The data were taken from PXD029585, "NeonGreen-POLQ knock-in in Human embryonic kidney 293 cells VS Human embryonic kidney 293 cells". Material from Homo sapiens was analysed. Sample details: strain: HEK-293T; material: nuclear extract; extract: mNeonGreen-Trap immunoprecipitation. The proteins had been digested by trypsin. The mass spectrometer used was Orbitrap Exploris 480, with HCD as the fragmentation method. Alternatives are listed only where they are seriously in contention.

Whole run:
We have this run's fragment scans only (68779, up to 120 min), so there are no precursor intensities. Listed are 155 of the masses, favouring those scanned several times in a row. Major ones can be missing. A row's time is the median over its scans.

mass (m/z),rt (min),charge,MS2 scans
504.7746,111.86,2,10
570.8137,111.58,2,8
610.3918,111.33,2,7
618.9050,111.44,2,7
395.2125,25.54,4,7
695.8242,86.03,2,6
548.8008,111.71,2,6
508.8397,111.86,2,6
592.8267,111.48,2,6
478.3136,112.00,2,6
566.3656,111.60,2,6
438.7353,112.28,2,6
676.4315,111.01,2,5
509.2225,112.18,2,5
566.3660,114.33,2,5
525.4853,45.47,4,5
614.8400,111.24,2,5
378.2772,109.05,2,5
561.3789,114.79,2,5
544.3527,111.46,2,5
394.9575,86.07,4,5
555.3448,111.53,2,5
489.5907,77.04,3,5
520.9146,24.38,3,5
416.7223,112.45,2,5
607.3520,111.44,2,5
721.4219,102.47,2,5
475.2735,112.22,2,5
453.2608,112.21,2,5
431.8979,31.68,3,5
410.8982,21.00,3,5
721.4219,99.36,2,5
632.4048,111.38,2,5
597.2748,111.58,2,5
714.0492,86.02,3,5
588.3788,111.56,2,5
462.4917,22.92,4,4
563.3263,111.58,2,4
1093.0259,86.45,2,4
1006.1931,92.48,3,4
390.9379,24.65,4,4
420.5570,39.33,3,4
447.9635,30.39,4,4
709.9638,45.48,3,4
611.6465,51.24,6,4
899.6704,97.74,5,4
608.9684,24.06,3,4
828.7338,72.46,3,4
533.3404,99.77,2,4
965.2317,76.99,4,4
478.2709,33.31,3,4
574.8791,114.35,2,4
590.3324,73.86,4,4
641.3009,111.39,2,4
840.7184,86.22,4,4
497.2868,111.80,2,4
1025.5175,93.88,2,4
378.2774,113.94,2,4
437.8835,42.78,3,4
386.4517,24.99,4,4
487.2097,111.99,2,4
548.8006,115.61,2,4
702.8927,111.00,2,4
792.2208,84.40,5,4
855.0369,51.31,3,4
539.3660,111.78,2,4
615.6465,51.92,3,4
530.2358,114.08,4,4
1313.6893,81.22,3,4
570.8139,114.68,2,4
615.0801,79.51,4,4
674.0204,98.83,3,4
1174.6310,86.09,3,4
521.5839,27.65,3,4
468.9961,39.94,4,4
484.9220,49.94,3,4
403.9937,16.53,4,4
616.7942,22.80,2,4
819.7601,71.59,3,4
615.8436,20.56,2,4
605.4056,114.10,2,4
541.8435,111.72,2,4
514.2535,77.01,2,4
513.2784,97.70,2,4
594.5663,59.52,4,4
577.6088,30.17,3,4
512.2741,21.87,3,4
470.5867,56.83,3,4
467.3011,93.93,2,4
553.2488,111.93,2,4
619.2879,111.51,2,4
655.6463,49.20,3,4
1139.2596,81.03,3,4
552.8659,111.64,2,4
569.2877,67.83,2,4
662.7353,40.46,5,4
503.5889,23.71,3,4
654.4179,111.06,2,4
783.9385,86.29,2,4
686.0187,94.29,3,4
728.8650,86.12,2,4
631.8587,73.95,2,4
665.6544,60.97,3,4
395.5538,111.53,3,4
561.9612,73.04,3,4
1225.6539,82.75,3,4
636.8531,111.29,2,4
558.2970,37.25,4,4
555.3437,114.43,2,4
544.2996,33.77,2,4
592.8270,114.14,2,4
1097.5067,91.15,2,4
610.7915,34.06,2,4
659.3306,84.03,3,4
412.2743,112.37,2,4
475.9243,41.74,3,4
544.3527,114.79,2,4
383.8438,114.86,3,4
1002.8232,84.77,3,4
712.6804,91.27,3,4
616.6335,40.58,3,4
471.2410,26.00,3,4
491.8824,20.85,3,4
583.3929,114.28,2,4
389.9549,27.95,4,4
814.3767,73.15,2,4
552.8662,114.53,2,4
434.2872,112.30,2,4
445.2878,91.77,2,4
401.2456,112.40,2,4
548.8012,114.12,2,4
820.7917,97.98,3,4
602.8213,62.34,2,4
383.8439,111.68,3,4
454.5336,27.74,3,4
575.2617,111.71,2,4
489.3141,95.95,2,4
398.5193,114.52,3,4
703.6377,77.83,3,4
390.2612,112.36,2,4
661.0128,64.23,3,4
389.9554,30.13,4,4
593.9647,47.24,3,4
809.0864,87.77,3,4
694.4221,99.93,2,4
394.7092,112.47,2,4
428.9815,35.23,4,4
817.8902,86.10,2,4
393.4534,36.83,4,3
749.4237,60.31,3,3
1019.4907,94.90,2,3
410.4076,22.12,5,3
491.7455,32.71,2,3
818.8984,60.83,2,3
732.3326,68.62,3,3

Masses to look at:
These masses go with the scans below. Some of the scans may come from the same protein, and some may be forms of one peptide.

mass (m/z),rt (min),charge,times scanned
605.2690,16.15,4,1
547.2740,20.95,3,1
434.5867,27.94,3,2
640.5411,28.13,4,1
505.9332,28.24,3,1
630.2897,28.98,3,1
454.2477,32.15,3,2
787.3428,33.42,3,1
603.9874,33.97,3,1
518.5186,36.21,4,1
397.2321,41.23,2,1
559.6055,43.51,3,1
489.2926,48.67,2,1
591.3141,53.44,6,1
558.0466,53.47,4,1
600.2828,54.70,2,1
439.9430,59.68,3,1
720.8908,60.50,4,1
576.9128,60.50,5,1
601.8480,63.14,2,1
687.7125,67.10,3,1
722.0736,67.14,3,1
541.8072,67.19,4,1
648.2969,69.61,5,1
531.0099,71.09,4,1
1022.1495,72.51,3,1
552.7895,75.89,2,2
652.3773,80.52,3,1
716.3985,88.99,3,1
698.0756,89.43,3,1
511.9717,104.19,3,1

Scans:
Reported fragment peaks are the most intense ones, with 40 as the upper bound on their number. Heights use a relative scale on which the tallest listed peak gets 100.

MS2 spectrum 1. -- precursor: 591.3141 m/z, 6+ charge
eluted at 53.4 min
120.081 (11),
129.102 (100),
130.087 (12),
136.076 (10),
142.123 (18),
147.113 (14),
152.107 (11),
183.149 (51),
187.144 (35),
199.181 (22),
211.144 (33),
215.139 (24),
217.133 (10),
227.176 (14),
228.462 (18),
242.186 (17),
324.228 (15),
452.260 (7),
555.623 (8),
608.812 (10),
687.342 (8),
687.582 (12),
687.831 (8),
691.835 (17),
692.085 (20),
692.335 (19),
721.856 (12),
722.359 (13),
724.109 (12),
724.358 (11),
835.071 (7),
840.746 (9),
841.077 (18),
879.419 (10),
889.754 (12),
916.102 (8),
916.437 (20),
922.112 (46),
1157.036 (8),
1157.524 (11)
Best candidate: LTPLILKPFGNSISRYNGEPEHIERNDAPHK
Chance of being right: 90%
Protein: Delta(14)-sterol reductase LBR (LBR, Q14739)
Assignments:
y1+ 147.113
y4+ 452.260
y10++ 608.812
y12++ 721.856
y22+++ 840.746
y23+++ 889.754
y24+++ 922.112
y29^6 555.623
b2+ 215.139
y1-H2O+ 129.102
y1-NH3+ 130.087
a2+ 187.144
internal PLI 324.228
immonium F 120.081
immonium Y 136.076
y12++ 13C 722.359
y22+++ 13C 841.077

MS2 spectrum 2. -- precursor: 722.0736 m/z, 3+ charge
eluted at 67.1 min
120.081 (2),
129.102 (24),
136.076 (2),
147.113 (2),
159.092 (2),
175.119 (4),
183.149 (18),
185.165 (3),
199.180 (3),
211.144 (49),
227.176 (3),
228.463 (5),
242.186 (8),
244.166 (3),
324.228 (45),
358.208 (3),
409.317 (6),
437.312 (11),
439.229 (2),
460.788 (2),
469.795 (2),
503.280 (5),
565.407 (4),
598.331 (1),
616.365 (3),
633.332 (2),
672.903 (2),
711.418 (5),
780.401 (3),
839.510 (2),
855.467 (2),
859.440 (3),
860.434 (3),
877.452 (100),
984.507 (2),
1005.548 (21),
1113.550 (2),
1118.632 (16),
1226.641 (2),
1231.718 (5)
Best candidate: QARELIKVLEEANQAINPK
Chance of being right: 90%
Protein: Probable ATP-dependent RNA helicase DDX17 (DDX17, Q92841)
Assignments:
y1+ 147.113
y2+ 244.166
y3+ 358.208
y8+ 855.467
y9+ 984.507
y10+ 1113.550
y11+ 1226.641
b5+ 598.331
b6+ 711.418
b7+ 839.510
b8++ 469.795
y1-H2O+ 129.102
b8-H2O++ 460.788

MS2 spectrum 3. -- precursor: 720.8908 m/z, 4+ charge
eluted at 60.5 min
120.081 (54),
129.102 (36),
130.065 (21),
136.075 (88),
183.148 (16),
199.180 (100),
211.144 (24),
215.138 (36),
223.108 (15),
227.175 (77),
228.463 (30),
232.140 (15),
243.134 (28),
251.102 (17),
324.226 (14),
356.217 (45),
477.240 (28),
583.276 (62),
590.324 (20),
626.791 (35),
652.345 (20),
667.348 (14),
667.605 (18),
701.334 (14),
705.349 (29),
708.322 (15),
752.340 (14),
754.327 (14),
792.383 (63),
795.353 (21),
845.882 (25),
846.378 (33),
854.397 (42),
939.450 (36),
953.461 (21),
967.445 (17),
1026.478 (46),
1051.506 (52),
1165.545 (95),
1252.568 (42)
Best candidate: LTPLILKPFGNSISRYNGEPEHIER
Chance of being right: 60%
Protein: Delta(14)-sterol reductase LBR (LBR, Q14739), if the peptide is right
Assignments:
y18++ 1051.506
y18+++ 701.334
b2+ 215.138
immonium F 120.081
immonium Y 136.075
Another precursor seems to contribute: LLELTSSYSPDVSDYKEGR/3 at m/z 720.36, with b2+ 227.175, y2+ 232.140, b3+ 356.217, y5+ 652.345, y7+ 854.397, y10+ 1165.545

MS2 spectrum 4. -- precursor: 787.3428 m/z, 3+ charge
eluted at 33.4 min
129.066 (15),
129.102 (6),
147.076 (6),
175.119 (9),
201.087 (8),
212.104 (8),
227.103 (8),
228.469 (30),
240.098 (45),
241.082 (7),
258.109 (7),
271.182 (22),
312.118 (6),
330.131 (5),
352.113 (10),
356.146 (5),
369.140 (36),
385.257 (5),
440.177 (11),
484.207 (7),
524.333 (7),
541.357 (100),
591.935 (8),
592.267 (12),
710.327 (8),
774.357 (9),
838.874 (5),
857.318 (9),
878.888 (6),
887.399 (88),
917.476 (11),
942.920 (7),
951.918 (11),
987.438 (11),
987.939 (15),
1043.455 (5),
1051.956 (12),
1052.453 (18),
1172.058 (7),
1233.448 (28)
Best candidate: EQEAEPEEQEEDSSSDPRLR
Chance of being right: 90%
Protein: Microfibrillar-associated protein 1 (MFAP1, P55081)
Assignments:
y1+ 175.119
y4+ 541.357
y4++ 271.182
y8+ 917.476
y13++ 774.357
y14++ 838.874
y15++ 887.399
y16++ 951.918
y17++ 987.438
y18++ 1051.956
b2+ 258.109
y4-NH3+ 524.333
y15-NH3++ 878.888
y16-H2O++ 942.920
y18-NH3++ 1043.455
b2-H2O+ 240.098
b2-NH3+ 241.082
b3-H2O+ 369.140
b4-H2O+ 440.177
internal EA 201.087
internal EP 227.103
internal EAE-H2O 312.118
internal EAE 330.131
internal EPE 356.146
internal PEEQ 484.207
y17++ 13C 987.939
y18++ 13C 1052.453

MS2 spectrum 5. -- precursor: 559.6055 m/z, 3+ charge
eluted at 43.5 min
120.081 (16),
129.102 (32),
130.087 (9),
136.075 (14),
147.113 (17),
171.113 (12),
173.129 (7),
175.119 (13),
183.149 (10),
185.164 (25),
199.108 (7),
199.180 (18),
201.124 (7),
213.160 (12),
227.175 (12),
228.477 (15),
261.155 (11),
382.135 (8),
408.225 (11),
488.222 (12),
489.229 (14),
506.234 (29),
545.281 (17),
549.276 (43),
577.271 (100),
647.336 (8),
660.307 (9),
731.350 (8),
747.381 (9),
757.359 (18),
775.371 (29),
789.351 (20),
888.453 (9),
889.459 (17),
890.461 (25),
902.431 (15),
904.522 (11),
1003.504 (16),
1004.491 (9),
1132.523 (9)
Best candidate: RDFSAPTLEDHFNK
Chance of being right: 99%
Protein: Microfibrillar-associated protein 1 (MFAP1, P55081)
Assignments:
y1+ 147.113
y2+ 261.155
y3+ 408.225
y4+ 545.281
y5+ 660.307
y6+ 789.351
y7+ 902.431
b4+ 506.234
b5+ 577.271
b7+ 775.371
b8+ 888.453
b10+ 1132.523
y1-H2O+ 129.102
y1-NH3+ 130.087
b4-H2O+ 488.222
b7-H2O+ 757.359
a5+ 549.276
a7+ 747.381
internal PT-CO 171.113
internal PT 199.108
internal EDH 382.135
immonium F 120.081

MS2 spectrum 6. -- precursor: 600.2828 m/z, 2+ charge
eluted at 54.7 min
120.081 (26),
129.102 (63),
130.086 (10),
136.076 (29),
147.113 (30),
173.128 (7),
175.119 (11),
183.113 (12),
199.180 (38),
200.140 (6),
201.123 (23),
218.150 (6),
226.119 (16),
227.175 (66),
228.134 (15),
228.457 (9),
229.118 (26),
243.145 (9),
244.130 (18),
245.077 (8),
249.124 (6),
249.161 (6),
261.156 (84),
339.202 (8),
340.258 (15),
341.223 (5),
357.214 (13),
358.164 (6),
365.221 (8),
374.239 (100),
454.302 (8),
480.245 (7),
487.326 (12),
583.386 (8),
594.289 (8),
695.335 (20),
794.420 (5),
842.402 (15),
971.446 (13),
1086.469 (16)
Best candidate: LDEFTNDFAK
Chance of being right: 99%
Protein: E3 ubiquitin-protein ligase RBBP6 (RBBP6, Q7Z6E9)
Assignments:
y1+ 147.113
y2+ 218.150
y3+ 365.221
y4+ 480.245
y5+ 594.289
y6+ 695.335
y7+ 842.402
y8+ 971.446
y9+ 1086.469
b2+ 229.118
b3+ 358.164
y1-H2O+ 129.102
y1-NH3+ 130.086
y2-H2O+ 200.140
a2+ 201.123
immonium F 120.081

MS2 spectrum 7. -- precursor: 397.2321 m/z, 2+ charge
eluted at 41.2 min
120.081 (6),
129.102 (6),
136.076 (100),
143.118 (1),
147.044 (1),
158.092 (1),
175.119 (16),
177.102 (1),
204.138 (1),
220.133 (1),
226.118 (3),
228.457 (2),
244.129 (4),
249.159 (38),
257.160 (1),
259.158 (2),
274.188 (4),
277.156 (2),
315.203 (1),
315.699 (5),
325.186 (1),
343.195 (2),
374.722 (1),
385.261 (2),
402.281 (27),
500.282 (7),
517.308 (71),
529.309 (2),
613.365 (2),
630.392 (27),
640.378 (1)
Best candidate: YLALSAR
Chance of being right: 65%
Protein: Speriolin-like protein (SPATC1L, Q9H0A9), if the peptide is right
Assignments:
y1+ 175.119
y5+ 517.308
y5++ 259.158
y6+ 630.392
y6++ 315.699
b2+ 277.156
y1-NH3+ 158.092
y5-NH3+ 500.282
y6-NH3+ 613.365
a2+ 249.159
internal ALSA 343.195
immonium Y 136.076

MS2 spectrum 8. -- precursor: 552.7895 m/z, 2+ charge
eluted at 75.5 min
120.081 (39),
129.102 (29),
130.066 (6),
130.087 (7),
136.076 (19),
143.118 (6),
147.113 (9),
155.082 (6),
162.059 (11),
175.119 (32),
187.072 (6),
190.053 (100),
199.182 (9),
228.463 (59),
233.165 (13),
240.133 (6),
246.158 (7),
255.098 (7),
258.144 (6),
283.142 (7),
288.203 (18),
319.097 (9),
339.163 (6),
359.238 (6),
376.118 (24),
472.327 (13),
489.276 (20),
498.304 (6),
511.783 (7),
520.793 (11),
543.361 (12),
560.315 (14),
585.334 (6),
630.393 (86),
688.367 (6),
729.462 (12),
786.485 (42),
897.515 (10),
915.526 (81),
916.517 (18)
Best candidate: (+42.01)-M(+15.99)EGVSALLAR
Chance of being right: 99%
Protein: Transmembrane protein 201 (TMEM201, Q5SNT2)
Assignments:
y1+ 175.119
y2+ 246.158
y3+ 359.238
y4+ 472.327
y5+ 543.361
y6+ 630.393
y7+ 729.462
y8+ 786.485
y9+ 915.526
b1+ 190.053
b2+ 319.097
b3+ 376.118
y9-H2O+ 897.515
b2-CH4SO+ 255.098
a1+ 162.059
parent-CH4SO++ 520.793
internal EG 187.072
internal VSA-H2O 240.133
internal VSA 258.144

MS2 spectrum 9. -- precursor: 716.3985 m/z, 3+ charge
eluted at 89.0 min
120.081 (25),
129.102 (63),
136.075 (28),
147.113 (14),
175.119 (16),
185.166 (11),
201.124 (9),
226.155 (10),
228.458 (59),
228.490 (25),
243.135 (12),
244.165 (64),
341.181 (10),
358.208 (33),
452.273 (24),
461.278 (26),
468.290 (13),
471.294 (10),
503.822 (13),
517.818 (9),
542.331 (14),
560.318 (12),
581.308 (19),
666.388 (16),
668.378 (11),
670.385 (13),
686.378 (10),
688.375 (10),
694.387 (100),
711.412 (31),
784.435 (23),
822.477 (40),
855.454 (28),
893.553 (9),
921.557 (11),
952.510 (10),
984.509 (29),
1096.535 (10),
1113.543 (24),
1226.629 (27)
Compared with scan 2, the neutral mass is about 17.03 Da lighter. Shared peaks include scan 2's y1+, y2+, y3+, y8+, y9+, y10+ and y11+. Moved by the same mass, divided by the ion's charge: that scan's b5+ to 581.308, b6+ to 694.387, b7+ to 822.477, b8++ to 461.278.
Best candidate: (-17.03)-QARELIKVLEEANQAINPK
Chance of being right: 99%
Protein: Probable ATP-dependent RNA helicase DDX17 (DDX17, Q92841)
Assignments:
y1+ 147.113
y2+ 244.165
y3+ 358.208
y4+ 471.294
y5+ 542.331
y6+ 670.385
y7+ 784.435
y8+ 855.454
y9+ 984.509
y10+ 1113.543
y11+ 1226.629
b5+ 581.308
b6+ 694.387
b7+ 822.477
b8+ 921.557
b8++ 461.278
b9++ 517.818
b17++ 952.510
y1-H2O+ 129.102
y2-H2O+ 226.155
y3-NH3+ 341.181
y10-NH3+ 1096.535
b8-H2O++ 452.273
a6+ 666.388
a8+ 893.553
internal EL 243.135

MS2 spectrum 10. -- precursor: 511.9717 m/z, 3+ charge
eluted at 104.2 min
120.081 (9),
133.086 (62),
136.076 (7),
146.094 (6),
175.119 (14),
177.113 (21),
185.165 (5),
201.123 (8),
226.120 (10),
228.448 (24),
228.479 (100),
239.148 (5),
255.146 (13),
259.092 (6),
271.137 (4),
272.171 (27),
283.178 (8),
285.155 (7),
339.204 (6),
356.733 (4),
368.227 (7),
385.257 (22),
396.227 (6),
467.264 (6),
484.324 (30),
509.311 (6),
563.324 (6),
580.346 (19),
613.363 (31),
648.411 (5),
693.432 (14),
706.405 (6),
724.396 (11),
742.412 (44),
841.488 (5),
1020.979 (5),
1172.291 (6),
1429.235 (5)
Best candidate: GPQLLALVEEVLPR
Chance of being right: 99%
Protein: Podocalyxin-like protein 2 (PODXL2, Q9NZ53)
Assignments:
y1+ 175.119
y2+ 272.171
y3+ 385.257
y4+ 484.324
y5+ 613.363
y6+ 742.412
y7+ 841.488
b4+ 396.227
b5+ 509.311
b6+ 580.346
b7+ 693.432
y3-NH3+ 368.227
y6-H2O+ 724.396
b6-NH3+ 563.324
a3+ 255.146
internal PQ 226.120
internal EE 259.092
internal PQL 339.204

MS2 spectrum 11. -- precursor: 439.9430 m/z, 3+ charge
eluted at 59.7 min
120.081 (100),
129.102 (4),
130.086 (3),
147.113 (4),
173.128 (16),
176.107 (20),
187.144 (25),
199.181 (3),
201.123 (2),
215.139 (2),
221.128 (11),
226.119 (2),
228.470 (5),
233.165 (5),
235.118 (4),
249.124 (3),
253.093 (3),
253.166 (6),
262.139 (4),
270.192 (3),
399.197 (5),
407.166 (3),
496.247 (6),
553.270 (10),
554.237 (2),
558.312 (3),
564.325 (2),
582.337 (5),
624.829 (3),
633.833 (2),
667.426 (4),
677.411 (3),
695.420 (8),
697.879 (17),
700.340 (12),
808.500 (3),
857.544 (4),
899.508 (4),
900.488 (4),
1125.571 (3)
Best candidate: SLFIGEKAVLLK
Chance of being right: 90%
Protein: RNA-binding protein 34 (RBM34, P42696)
Assignments:
y1+ 147.113
y3++ 187.144
y8+ 857.544
b2+ 201.123
y1-H2O+ 129.102
y1-NH3+ 130.086
a2+ 173.128
immonium F 120.081

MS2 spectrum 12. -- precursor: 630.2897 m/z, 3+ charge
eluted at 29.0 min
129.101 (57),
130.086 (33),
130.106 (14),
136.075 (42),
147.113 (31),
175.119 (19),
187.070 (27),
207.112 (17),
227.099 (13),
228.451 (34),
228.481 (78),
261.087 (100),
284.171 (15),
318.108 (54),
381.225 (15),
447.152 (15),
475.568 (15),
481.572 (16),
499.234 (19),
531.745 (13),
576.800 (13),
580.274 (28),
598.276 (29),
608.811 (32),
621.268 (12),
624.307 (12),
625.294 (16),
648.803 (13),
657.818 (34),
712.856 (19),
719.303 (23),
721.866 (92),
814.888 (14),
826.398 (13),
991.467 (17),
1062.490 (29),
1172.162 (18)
Against scan 1, the neutral mass is about 1653.99 Da lighter. Recurring here: that scan's y1+, y10++ and y12++.
Best candidate: YN(-17.03)GEPEHIERNDAPHK
Chance of being right: 75%
Protein: Delta(14)-sterol reductase LBR (LBR, Q14739), if the peptide is right
Assignments:
y1+ 147.113
y2+ 284.171
y3+ 381.225
y10++ 608.811
y12++ 721.866
y14++ 814.888
b2+ 261.087
b3+ 318.108
b4+ 447.152
b12++ 719.303
y1-H2O+ 129.101
y1-NH3+ 130.086
y12-H2O++ 712.856
internal GE 187.070
immonium Y 136.075
y1-H2O+ 13C 130.106

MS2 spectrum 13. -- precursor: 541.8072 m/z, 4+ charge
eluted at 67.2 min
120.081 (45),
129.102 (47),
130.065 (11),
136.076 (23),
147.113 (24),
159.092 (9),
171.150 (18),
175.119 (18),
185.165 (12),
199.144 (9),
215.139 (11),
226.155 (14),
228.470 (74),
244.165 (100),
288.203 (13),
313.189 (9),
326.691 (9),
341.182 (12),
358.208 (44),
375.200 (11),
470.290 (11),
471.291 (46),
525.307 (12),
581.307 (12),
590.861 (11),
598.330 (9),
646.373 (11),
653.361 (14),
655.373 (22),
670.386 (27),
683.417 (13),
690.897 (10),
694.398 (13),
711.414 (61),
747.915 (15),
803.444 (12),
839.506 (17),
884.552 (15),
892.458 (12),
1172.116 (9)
The same neutral mass as scan 2, at another charge and at about the same time. Shared peaks include that scan's b5+, b6+, b7+, y1+, y2+ and y3+.
Best candidate: QARELIKVLEEANQAINPK
Chance of being right: 99%
Protein: Probable ATP-dependent RNA helicase DDX17 (DDX17, Q92841)
Assignments:
y1+ 147.113
y2+ 244.165
y3+ 358.208
y4+ 471.291
y6+ 670.386
b5+ 598.330
b6+ 711.414
b7+ 839.506
b10++ 590.861
b11++ 655.373
b12++ 690.897
b13++ 747.915
y1-H2O+ 129.102
y2-H2O+ 226.155
y3-NH3+ 341.182
y5-NH3+ 525.307
y6-NH3+ 653.361
b5-NH3+ 581.307
b11-H2O++ 646.373
a6+ 683.417
internal QAI 313.189

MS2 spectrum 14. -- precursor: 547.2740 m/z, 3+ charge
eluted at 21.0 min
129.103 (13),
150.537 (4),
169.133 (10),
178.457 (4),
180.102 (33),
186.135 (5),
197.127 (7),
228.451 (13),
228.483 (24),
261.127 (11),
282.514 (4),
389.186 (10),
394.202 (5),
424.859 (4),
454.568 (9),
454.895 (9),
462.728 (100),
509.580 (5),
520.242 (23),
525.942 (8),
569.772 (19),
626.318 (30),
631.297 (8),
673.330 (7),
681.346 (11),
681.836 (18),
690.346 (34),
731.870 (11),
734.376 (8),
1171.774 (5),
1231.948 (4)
Best candidate: LM(+15.99)QLVDHRGGGGGGGGR
Chance of being right: 90%
Protein: Probable ATP-dependent RNA helicase DDX17 (DDX17, Q92841)
Assignments:
y9+ 631.297
y10++ 394.202
y11++ 462.728
y12++ 520.242
y13++ 569.772
y14++ 626.318
y15++ 690.346
y16+++ 509.580
b2+ 261.127
b3+ 389.186
y15-H2O++ 681.346
y15-NH3++ 681.836
b2-CH4SO+ 197.127
parent-CH4SO+++ 525.942

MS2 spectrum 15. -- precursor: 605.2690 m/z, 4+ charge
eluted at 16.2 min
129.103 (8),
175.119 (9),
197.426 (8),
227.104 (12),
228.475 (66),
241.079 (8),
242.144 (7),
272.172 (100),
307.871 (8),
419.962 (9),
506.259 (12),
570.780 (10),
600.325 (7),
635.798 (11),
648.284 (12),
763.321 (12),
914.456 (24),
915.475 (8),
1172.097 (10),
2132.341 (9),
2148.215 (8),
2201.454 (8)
Best candidate: KAKEQEAEPEEQEEDSSSDPR
Chance of being right: 90%
Protein: Microfibrillar-associated protein 1 (MFAP1, P55081)
Assignments:
y1+ 175.119
y2+ 272.172
y7+ 763.321
b8+ 914.456
b9++ 506.259
b10++ 570.780
internal EP 227.104

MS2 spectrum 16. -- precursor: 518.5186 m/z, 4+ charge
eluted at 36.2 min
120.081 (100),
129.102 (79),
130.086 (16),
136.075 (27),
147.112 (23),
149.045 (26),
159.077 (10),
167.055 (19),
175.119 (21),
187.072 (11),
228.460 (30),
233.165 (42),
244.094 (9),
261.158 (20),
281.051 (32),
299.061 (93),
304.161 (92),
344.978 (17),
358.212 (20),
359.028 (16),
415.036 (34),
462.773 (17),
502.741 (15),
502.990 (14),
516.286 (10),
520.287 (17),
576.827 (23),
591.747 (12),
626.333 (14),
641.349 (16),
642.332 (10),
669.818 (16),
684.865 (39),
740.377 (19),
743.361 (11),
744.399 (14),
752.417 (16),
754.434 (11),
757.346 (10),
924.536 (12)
Best candidate: FLADQQSEIDGLKGRHEK
Chance of being right: 99%
Protein: Nucleoprotein TPR (TPR, P12270)
Assignments:
y1+ 147.112
y5+ 626.333
y6+ 754.434
y8+ 924.536
y8++ 462.773
y9++ 520.287
y10++ 576.827
y11++ 641.349
y12++ 684.865
b2+ 261.158
b17+++ 642.332
y1-H2O+ 129.102
y1-NH3+ 130.086
y13-NH3++ 740.377
b14-NH3++ 743.361
a2+ 233.165
immonium F 120.081

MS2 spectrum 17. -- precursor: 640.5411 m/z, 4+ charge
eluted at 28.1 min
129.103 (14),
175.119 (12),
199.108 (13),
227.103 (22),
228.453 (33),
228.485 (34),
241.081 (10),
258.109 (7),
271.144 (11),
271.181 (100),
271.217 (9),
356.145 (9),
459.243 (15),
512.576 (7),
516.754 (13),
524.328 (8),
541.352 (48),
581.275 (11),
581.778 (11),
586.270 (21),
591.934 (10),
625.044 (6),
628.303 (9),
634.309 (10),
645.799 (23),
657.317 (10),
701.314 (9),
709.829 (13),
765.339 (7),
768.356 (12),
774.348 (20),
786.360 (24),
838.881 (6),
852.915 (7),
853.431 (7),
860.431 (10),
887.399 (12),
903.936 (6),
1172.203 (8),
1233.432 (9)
Relative to scan 4, the neutral mass is about 199.13 Da heavier. The peaks in common include scan 4's y1+, y4+, y4++, y13++, y14++ and y15++.
Best candidate: AKEQEAEPEEQEEDSSSDPRLR
Chance of being right: 98%
Protein: Microfibrillar-associated protein 1 (MFAP1, P55081)
Assignments:
y1+ 175.119
y4+ 541.352
y4++ 271.181
y8++ 459.243
y9++ 516.754
y10++ 581.275
y11++ 645.799
y12++ 709.829
y13++ 774.348
y14++ 838.881
y15++ 887.399
y15+++ 591.934
b6+ 657.317
b7+ 786.360
y4-NH3+ 524.328
y12-NH3++ 701.314
y13-H2O++ 765.339
b7-H2O+ 768.356
internal EP-CO 199.108
internal EP 227.103
internal EQ 258.109
internal EPE 356.145
y10++ 13C 581.778

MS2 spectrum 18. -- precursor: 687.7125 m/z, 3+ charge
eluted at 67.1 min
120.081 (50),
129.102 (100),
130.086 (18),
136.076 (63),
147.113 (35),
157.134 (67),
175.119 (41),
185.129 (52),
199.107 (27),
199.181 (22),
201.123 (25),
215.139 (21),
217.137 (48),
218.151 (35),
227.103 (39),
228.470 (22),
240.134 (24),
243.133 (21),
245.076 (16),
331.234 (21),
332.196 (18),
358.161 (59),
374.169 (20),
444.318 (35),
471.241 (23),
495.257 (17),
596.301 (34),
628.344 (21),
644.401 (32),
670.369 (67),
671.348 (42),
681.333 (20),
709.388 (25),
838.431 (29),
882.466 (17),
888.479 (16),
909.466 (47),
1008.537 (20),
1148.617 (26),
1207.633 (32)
Best candidate: ALIEAEKVAQVAEITYGQK
Chance of being right: 99%
Protein: Erlin-2 (ERLIN2, O94905)
Assignments:
y1+ 147.113
y3+ 332.196
y4+ 495.257
y5+ 596.301
y6+ 709.388
y7+ 838.431
y8+ 909.466
y9+ 1008.537
y11+ 1207.633
y16++ 882.466
b2+ 185.129
y1-H2O+ 129.102
y1-NH3+ 130.086
a2+ 157.134
immonium Y 136.076

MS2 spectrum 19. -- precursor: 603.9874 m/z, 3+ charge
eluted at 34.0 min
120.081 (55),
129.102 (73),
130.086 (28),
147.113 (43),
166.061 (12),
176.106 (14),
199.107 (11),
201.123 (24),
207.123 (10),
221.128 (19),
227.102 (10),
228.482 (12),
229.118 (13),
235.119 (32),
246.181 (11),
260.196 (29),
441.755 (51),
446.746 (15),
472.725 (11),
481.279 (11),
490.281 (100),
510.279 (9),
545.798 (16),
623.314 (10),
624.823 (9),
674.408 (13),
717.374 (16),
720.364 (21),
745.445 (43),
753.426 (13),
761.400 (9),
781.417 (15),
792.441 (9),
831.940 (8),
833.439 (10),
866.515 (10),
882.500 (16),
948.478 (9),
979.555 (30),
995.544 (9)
Best candidate: FTKDVSHEIIQHEVK
Chance of being right: 99%
Protein: E3 ubiquitin-protein ligase RBBP6 (RBBP6, Q7Z6E9)
Assignments:
y1+ 147.113
y2+ 246.181
y6+ 753.426
y7+ 866.515
y8+ 995.544
y12++ 717.374
y13++ 781.417
y14++ 831.940
b8++ 472.725
y1-H2O+ 129.102
y1-NH3+ 130.086
y5-NH3+ 623.314
a2+ 221.128
immonium F 120.081
Another precursor seems to contribute: VEPHATIAEIK/2 at m/z 604.34, with b2+ 229.118, y2+ 260.196, y6+ 674.408, y7+ 745.445, y8+ 882.500, b9+ 948.478, y9+ 979.555

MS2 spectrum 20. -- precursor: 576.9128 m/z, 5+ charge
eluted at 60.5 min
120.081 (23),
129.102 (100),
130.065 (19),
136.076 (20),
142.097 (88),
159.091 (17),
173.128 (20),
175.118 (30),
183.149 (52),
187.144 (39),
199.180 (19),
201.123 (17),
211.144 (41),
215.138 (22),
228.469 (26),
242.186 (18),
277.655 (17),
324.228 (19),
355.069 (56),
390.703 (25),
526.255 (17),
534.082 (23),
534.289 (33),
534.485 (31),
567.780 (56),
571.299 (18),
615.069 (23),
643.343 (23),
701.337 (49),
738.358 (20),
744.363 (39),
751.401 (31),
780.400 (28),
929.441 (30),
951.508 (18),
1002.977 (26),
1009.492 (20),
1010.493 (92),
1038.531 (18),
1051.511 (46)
Against scan 1, this peptide measures about 662.31 Da lighter. Shared peaks include scan 1's b2+. Shifted by that mass, divided by the ion's charge: that scan's y10++ to 277.655 (y4++ here), y12++ to 390.703 (y6++ here), y24+++ to 701.337 (y18+++ here).
Best candidate: LTPLILKPFGNSISRYNGEPEHIER
Chance of being right: 90%
Protein: Delta(14)-sterol reductase LBR (LBR, Q14739)
Assignments:
y1+ 175.118
y4++ 277.655
y6+ 780.400
y6++ 390.703
y16++ 929.441
y17++ 1002.977
y18++ 1051.511
y18+++ 701.337
y23^5 534.082
b2+ 215.138
a2+ 187.144
internal PLI 324.228
immonium F 120.081
immonium Y 136.076

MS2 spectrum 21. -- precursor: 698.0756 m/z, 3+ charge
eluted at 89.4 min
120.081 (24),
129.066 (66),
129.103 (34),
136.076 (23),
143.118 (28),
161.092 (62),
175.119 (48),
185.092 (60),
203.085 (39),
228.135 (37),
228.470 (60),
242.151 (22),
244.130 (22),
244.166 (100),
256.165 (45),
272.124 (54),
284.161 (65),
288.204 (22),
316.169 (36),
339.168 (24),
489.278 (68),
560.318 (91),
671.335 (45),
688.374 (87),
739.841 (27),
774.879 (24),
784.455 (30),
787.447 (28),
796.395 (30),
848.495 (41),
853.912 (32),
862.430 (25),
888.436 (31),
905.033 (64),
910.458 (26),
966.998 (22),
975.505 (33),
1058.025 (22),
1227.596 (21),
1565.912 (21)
Best candidate: (+42.01)-AAVLQQVLERTELNKLPK
Chance of being right: 90%
Protein: Nucleoprotein TPR (TPR, P12270)
Assignments:
y2+ 244.166
y13++ 784.455
y14++ 848.495
y15++ 905.033
b2+ 185.092
b3+ 284.161
y1-H2O+ 129.103
a3+ 256.165

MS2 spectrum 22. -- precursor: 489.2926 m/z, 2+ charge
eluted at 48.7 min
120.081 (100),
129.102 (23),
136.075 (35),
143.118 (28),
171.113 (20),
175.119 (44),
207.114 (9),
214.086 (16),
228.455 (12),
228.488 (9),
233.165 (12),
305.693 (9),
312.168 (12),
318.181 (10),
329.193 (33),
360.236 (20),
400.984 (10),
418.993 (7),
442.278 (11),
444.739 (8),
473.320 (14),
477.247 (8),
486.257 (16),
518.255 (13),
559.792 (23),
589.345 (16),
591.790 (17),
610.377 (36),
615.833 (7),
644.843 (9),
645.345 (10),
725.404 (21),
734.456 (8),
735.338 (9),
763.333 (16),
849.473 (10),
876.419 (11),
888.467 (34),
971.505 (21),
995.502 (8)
Best candidate: KDFISVLR
Chance of being right: 65%
Protein: RRP15-like protein (RRP15, Q9Y3B9), if the peptide is right
Assignments:
y1+ 175.119
y6+ 734.456
y7+ 849.473
immonium F 120.081

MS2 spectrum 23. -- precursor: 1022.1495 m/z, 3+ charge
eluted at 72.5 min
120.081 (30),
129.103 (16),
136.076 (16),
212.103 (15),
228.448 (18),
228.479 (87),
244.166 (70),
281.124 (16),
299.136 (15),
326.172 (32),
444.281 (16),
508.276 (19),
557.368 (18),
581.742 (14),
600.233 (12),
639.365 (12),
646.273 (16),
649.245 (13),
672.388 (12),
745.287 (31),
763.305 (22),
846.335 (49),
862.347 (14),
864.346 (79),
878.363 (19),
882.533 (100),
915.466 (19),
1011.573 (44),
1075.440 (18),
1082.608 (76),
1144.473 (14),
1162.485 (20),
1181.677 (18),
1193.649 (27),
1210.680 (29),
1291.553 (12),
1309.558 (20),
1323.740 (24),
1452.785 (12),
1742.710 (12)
Best candidate: NSHSSSYTPNSFSSEELQAEPLDLSLPK
Chance of being right: 99%
Protein: Zinc finger E-box-binding homeobox 2 (ZEB2, O60315)
Assignments:
y2+ 244.166
y4+ 444.281
y5+ 557.368
y6+ 672.388
y8+ 882.533
y9+ 1011.573
y10+ 1082.608
y11+ 1210.680
y12+ 1323.740
y13+ 1452.785
b6+ 600.233
b7+ 763.305
b8+ 864.346
b10+ 1075.440
b11+ 1162.485
b11++ 581.742
b12+ 1309.558
y1-H2O+ 129.103
y11-NH3+ 1193.649
b7-H2O+ 745.287
b8-H2O+ 846.335
b11-H2O+ 1144.473
b12-H2O+ 1291.553
b12-H2O++ 646.273
b16-H2O++ 862.347
internal PN 212.103
internal PNS-H2O 281.124
internal PNS 299.136
internal PLD 326.172
immonium F 120.081
immonium Y 136.076

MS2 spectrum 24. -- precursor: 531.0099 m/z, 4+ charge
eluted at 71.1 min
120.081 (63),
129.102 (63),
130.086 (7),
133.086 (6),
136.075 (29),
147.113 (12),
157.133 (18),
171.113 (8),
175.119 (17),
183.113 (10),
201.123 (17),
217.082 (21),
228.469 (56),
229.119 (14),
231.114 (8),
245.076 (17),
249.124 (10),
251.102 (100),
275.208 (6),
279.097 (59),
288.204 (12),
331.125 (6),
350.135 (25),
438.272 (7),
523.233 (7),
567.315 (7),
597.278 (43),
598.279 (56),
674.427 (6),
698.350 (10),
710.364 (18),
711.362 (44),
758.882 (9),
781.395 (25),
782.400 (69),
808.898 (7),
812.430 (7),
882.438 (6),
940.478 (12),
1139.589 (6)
Best candidate: LDEFTNDFAKELMEYKK
Chance of being right: 99%
Protein: E3 ubiquitin-protein ligase RBBP6 (RBBP6, Q7Z6E9)
Assignments:
y1+ 147.113
y2+ 275.208
y3+ 438.272
y4+ 567.315
y5+ 698.350
y7+ 940.478
y13++ 808.898
y14++ 882.438
b2+ 229.119
y1-H2O+ 129.102
y1-NH3+ 130.086
a2+ 201.123
internal TND 331.125
immonium F 120.081
immonium Y 136.075

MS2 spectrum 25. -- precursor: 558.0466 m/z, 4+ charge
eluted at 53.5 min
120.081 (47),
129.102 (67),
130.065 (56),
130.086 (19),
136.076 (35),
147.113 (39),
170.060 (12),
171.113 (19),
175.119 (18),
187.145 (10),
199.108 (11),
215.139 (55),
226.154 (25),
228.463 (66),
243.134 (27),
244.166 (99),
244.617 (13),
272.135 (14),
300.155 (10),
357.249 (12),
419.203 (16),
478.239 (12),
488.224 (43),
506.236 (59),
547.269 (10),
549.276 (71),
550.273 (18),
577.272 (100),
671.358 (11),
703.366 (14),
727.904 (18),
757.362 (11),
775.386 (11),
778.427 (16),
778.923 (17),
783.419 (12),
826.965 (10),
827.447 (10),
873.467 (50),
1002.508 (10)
Compared with scan 5, the neutral mass is about 552.36 Da heavier. The peaks in common include scan 5's b4+, b5+ and y1+.
Best candidate: RDFSAPTLEDHFNKTILPK
Chance of being right: 99%
Protein: Microfibrillar-associated protein 1 (MFAP1, P55081)
Assignments:
y1+ 147.113
y2+ 244.166
y3+ 357.249
y11++ 671.358
y12++ 727.904
y13++ 778.427
b2+ 272.135
b3+ 419.203
b4+ 506.236
b5+ 577.272
y1-H2O+ 129.102
y1-NH3+ 130.086
y2-H2O+ 226.154
b4-H2O+ 488.224
b4-H2O++ 244.617
b7-H2O+ 757.362
a4+ 478.239
a5+ 549.276
internal PT-CO 171.113
internal TL-CO 187.145
internal PT 199.108
internal TL 215.139
internal LE 243.134
immonium F 120.081
y13++ 13C 778.923

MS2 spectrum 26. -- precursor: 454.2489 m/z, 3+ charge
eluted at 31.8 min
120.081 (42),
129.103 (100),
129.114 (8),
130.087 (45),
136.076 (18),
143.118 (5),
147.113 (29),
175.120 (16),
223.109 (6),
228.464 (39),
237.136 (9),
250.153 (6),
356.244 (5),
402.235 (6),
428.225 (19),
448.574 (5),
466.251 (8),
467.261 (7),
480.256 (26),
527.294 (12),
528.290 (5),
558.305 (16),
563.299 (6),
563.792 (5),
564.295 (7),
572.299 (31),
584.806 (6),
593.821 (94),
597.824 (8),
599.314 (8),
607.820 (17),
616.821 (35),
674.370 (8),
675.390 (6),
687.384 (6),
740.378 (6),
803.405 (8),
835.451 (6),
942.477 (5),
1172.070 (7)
Best candidate: GVRDVFERPSAK
Chance of being right: 99%
Protein: Microfibrillar-associated protein 1 (MFAP1, P55081)
Assignments:
y1+ 147.113
y4+ 402.235
y6+ 687.384
y8++ 467.261
b4+ 428.225
b5+ 527.294
b7+ 803.405
b8++ 480.256
b10++ 572.299
b11++ 607.820
y1-NH3+ 130.087
y10-H2O++ 593.821
b8-NH3+ 942.477
b10-H2O++ 563.299
b10-NH3++ 563.792
a2+ 129.103
parent-NH3+++ 448.574
immonium F 120.081
immonium R 129.114

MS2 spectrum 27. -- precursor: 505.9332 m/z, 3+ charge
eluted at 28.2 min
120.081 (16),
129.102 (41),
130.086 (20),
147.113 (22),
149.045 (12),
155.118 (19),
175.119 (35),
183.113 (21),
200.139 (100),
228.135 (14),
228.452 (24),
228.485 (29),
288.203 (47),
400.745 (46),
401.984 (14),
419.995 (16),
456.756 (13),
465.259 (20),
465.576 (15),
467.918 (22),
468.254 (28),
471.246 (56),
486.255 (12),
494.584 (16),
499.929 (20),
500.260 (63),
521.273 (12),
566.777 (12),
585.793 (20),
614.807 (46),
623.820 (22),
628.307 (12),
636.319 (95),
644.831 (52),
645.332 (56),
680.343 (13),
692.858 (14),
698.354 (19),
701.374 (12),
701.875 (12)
Best candidate: NLTEEERRAELR
Chance of being right: 99%
Protein: Microfibrillar-associated protein 1 (MFAP1, P55081)
Assignments:
y1+ 175.119
y2+ 288.203
y6++ 400.745
y7++ 465.259
y10++ 644.831
y11++ 701.374
y11+++ 467.918
b2+ 228.135
b10++ 614.807
y7-NH3++ 456.756
y8-NH3++ 521.273
y9-NH3++ 585.793
y10-NH3++ 636.319
y11-NH3++ 692.858
a2+ 200.139
parent-H2O+++ 499.929
parent-NH3+++ 500.260
y11+++ 13C 468.254
y10++ 13C 645.332
y11++ 13C 701.875

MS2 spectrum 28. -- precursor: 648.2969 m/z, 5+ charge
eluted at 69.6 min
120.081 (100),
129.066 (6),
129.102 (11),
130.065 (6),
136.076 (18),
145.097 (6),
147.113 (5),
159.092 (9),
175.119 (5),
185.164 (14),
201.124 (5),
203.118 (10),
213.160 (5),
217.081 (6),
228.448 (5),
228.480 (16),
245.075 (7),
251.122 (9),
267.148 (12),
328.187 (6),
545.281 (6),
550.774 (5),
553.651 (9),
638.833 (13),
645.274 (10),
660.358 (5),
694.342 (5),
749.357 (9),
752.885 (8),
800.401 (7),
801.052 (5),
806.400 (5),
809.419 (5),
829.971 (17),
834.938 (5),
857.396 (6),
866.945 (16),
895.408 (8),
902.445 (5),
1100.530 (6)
Relative to scan 5, this peptide measures about 1560.65 Da heavier. The peaks in common include that scan's y1+, y4+ and y7+.
Best candidate: GAFFMDEDEEVYKRDFSAPTLEDHFNK
Chance of being right: 60%
Protein: Microfibrillar-associated protein 1 (MFAP1, P55081), if the peptide is right
Assignments:
y1+ 147.113
y4+ 545.281
y7+ 902.445
y9+ 1100.530
y9++ 550.774
y22+++ 895.408
b2+ 129.066
y1-H2O+ 129.102
y12-H2O++ 694.342
immonium F 120.081
immonium Y 136.076

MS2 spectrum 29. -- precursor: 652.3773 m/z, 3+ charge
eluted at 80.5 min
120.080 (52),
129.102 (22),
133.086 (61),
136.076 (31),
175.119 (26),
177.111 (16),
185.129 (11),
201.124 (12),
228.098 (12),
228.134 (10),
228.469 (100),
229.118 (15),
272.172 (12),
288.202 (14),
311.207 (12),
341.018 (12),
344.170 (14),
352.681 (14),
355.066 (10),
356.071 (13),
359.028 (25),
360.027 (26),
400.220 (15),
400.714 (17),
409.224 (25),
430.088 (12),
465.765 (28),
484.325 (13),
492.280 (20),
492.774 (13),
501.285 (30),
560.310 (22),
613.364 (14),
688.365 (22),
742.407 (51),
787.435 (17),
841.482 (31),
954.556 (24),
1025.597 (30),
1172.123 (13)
Against scan 10, the neutral mass is about 421.22 Da heavier. The peaks in common include that scan's y1+, y2+, y4+, y5+, y6+ and y7+.
Best candidate: QHRGPQLLALVEEVLPR
Chance of being right: 99%
Protein: Podocalyxin-like protein 2 (PODXL2, Q9NZ53)
Assignments:
y1+ 175.119
y2+ 272.172
y4+ 484.325
y5+ 613.364
y6+ 742.407
y7+ 841.482
y8+ 954.556
y9+ 1025.597
b6++ 352.681
b7++ 409.224
b8++ 465.765
b9++ 501.285
b6-NH3++ 344.170
b7-H2O++ 400.220
b7-NH3++ 400.714
b9-H2O++ 492.280
b9-NH3++ 492.774
internal LA 185.129
internal VE-CO 201.124
internal VE 229.118

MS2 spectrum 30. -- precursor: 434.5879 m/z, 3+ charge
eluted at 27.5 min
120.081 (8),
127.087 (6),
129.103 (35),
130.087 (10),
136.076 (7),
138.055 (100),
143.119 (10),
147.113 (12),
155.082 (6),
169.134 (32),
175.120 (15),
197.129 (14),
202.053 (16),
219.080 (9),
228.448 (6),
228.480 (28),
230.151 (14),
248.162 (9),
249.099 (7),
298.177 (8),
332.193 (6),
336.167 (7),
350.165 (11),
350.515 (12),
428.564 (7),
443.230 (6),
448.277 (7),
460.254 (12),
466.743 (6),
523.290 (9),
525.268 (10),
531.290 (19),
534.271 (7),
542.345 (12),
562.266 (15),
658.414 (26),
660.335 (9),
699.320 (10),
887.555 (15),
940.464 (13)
Best candidate: AM(+15.99)PVTKPITVTK
Chance of being right: 99%
Protein: Zinc finger protein 512B (ZNF512B, Q96KM6)
Assignments:
y1+ 147.113
y2+ 248.162
y4+ 448.277
y6+ 658.414
y8+ 887.555
y10++ 542.345
b2+ 219.080
y1-H2O+ 129.103
y1-NH3+ 130.087
y2-H2O+ 230.151
b2-CH4SO+ 155.082

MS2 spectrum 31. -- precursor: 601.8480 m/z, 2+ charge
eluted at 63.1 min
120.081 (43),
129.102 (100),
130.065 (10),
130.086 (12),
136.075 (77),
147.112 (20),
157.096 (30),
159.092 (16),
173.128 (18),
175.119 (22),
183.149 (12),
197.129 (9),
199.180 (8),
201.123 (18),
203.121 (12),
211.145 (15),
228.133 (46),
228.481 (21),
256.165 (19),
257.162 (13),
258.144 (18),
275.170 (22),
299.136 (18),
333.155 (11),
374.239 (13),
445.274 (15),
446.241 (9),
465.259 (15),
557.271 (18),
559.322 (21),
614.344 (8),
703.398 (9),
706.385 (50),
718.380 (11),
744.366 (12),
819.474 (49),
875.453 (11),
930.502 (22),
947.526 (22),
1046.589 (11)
Best candidate: GVVQLFNAVQK
Chance of being right: 99%
Protein: RRP15-like protein (RRP15, Q9Y3B9)
Assignments:
y1+ 147.112
y2+ 275.170
y3+ 374.239
y4+ 445.274
y5+ 559.322
y6+ 706.385
y7+ 819.474
y8+ 947.526
y9+ 1046.589
b2+ 157.096
b3+ 256.165
y1-NH3+ 130.086
y2-H2O+ 257.162
y2-NH3+ 258.144
y8-NH3+ 930.502
a2+ 129.102
internal VQ 228.133
internal FNA 333.155
internal LFNA 446.241
immonium F 120.081

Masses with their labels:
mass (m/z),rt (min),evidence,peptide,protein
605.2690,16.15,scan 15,KAKEQEAEPEEQEEDSSSDPR,MFAP1
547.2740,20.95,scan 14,LM(+15.99)QLVDHRGGGGGGGGR,DDX17
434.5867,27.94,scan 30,AM(+15.99)PVTKPITVTK,ZNF512B
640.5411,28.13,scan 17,AKEQEAEPEEQEEDSSSDPRLR,MFAP1
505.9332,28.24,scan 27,NLTEEERRAELR,MFAP1
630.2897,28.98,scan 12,YN(-17.03)GEPEHIERNDAPHK (uncertain),"LBR, if the peptide is right"
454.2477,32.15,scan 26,GVRDVFERPSAK,MFAP1
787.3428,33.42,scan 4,EQEAEPEEQEEDSSSDPRLR,MFAP1
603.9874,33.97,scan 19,FTKDVSHEIIQHEVK,RBBP6
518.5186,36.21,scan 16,FLADQQSEIDGLKGRHEK,TPR
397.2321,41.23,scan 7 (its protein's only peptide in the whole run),YLALSAR (uncertain),"SPATC1L, if the peptide is right (rests on one peptide)"
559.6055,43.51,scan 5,RDFSAPTLEDHFNK,MFAP1
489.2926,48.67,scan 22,KDFISVLR (uncertain),"RRP15, if the peptide is right"
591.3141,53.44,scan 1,LTPLILKPFGNSISRYNGEPEHIERNDAPHK,LBR
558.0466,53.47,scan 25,RDFSAPTLEDHFNKTILPK,MFAP1
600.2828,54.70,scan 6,LDEFTNDFAK,RBBP6
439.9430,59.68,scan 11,SLFIGEKAVLLK,RBM34
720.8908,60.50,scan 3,LTPLILKPFGNSISRYNGEPEHIER (uncertain),"LBR, if the peptide is right"
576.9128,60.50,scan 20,LTPLILKPFGNSISRYNGEPEHIER,LBR
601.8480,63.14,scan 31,GVVQLFNAVQK,RRP15
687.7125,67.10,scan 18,ALIEAEKVAQVAEITYGQK,ERLIN2
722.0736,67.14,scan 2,QARELIKVLEEANQAINPK,DDX17
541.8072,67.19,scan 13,QARELIKVLEEANQAINPK,DDX17
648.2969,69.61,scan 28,GAFFMDEDEEVYKRDFSAPTLEDHFNK (uncertain),"MFAP1, if the peptide is right"
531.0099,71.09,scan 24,LDEFTNDFAKELMEYKK,RBBP6
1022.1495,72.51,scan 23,NSHSSSYTPNSFSSEELQAEPLDLSLPK,ZEB2
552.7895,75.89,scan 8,(+42.01)-M(+15.99)EGVSALLAR,TMEM201
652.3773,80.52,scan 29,QHRGPQLLALVEEVLPR,PODXL2
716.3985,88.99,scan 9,(-17.03)-QARELIKVLEEANQAINPK,DDX17
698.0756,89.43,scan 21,(+42.01)-AAVLQQVLERTELNKLPK,TPR
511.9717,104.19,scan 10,GPQLLALVEEVLPR,PODXL2

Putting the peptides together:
- Scans 1 and 20: 2 peptides of Delta(14)-sterol reductase LBR (LBR, Q14739). These scans cover residues 117-147 of its 615 residues. Scans 3 and 12 may belong here too.
- Scans 2, 9, 13 and 14: 2 peptides of Probable ATP-dependent RNA helicase DDX17 (DDX17, Q92841). These scans cover residues 529-564 of its 729 residues.
- Scans 4, 5, 15, 17, 25, 26 and 27: 7 peptides of Microfibrillar-associated protein 1 (MFAP1, P55081). These scans cover residues 65-87, 309-320, 358-376 and 423-434 of its 439 residues. Scan 28 may belong here too.
- Scans 6, 19 and 24: 3 peptides of E3 ubiquitin-protein ligase RBBP6 (RBBP6, Q7Z6E9). These scans cover residues 658-674 and 1376-1390 of its 1792 residues.
- Scans 10 and 29: 2 peptides of Podocalyxin-like protein 2 (PODXL2, Q9NZ53). These scans cover residues 407-423 of its 605 residues.
- Scans 16 and 21: 2 peptides of Nucleoprotein TPR (TPR, P12270). These scans cover residues 2-19 and 28-45 of its 2363 residues.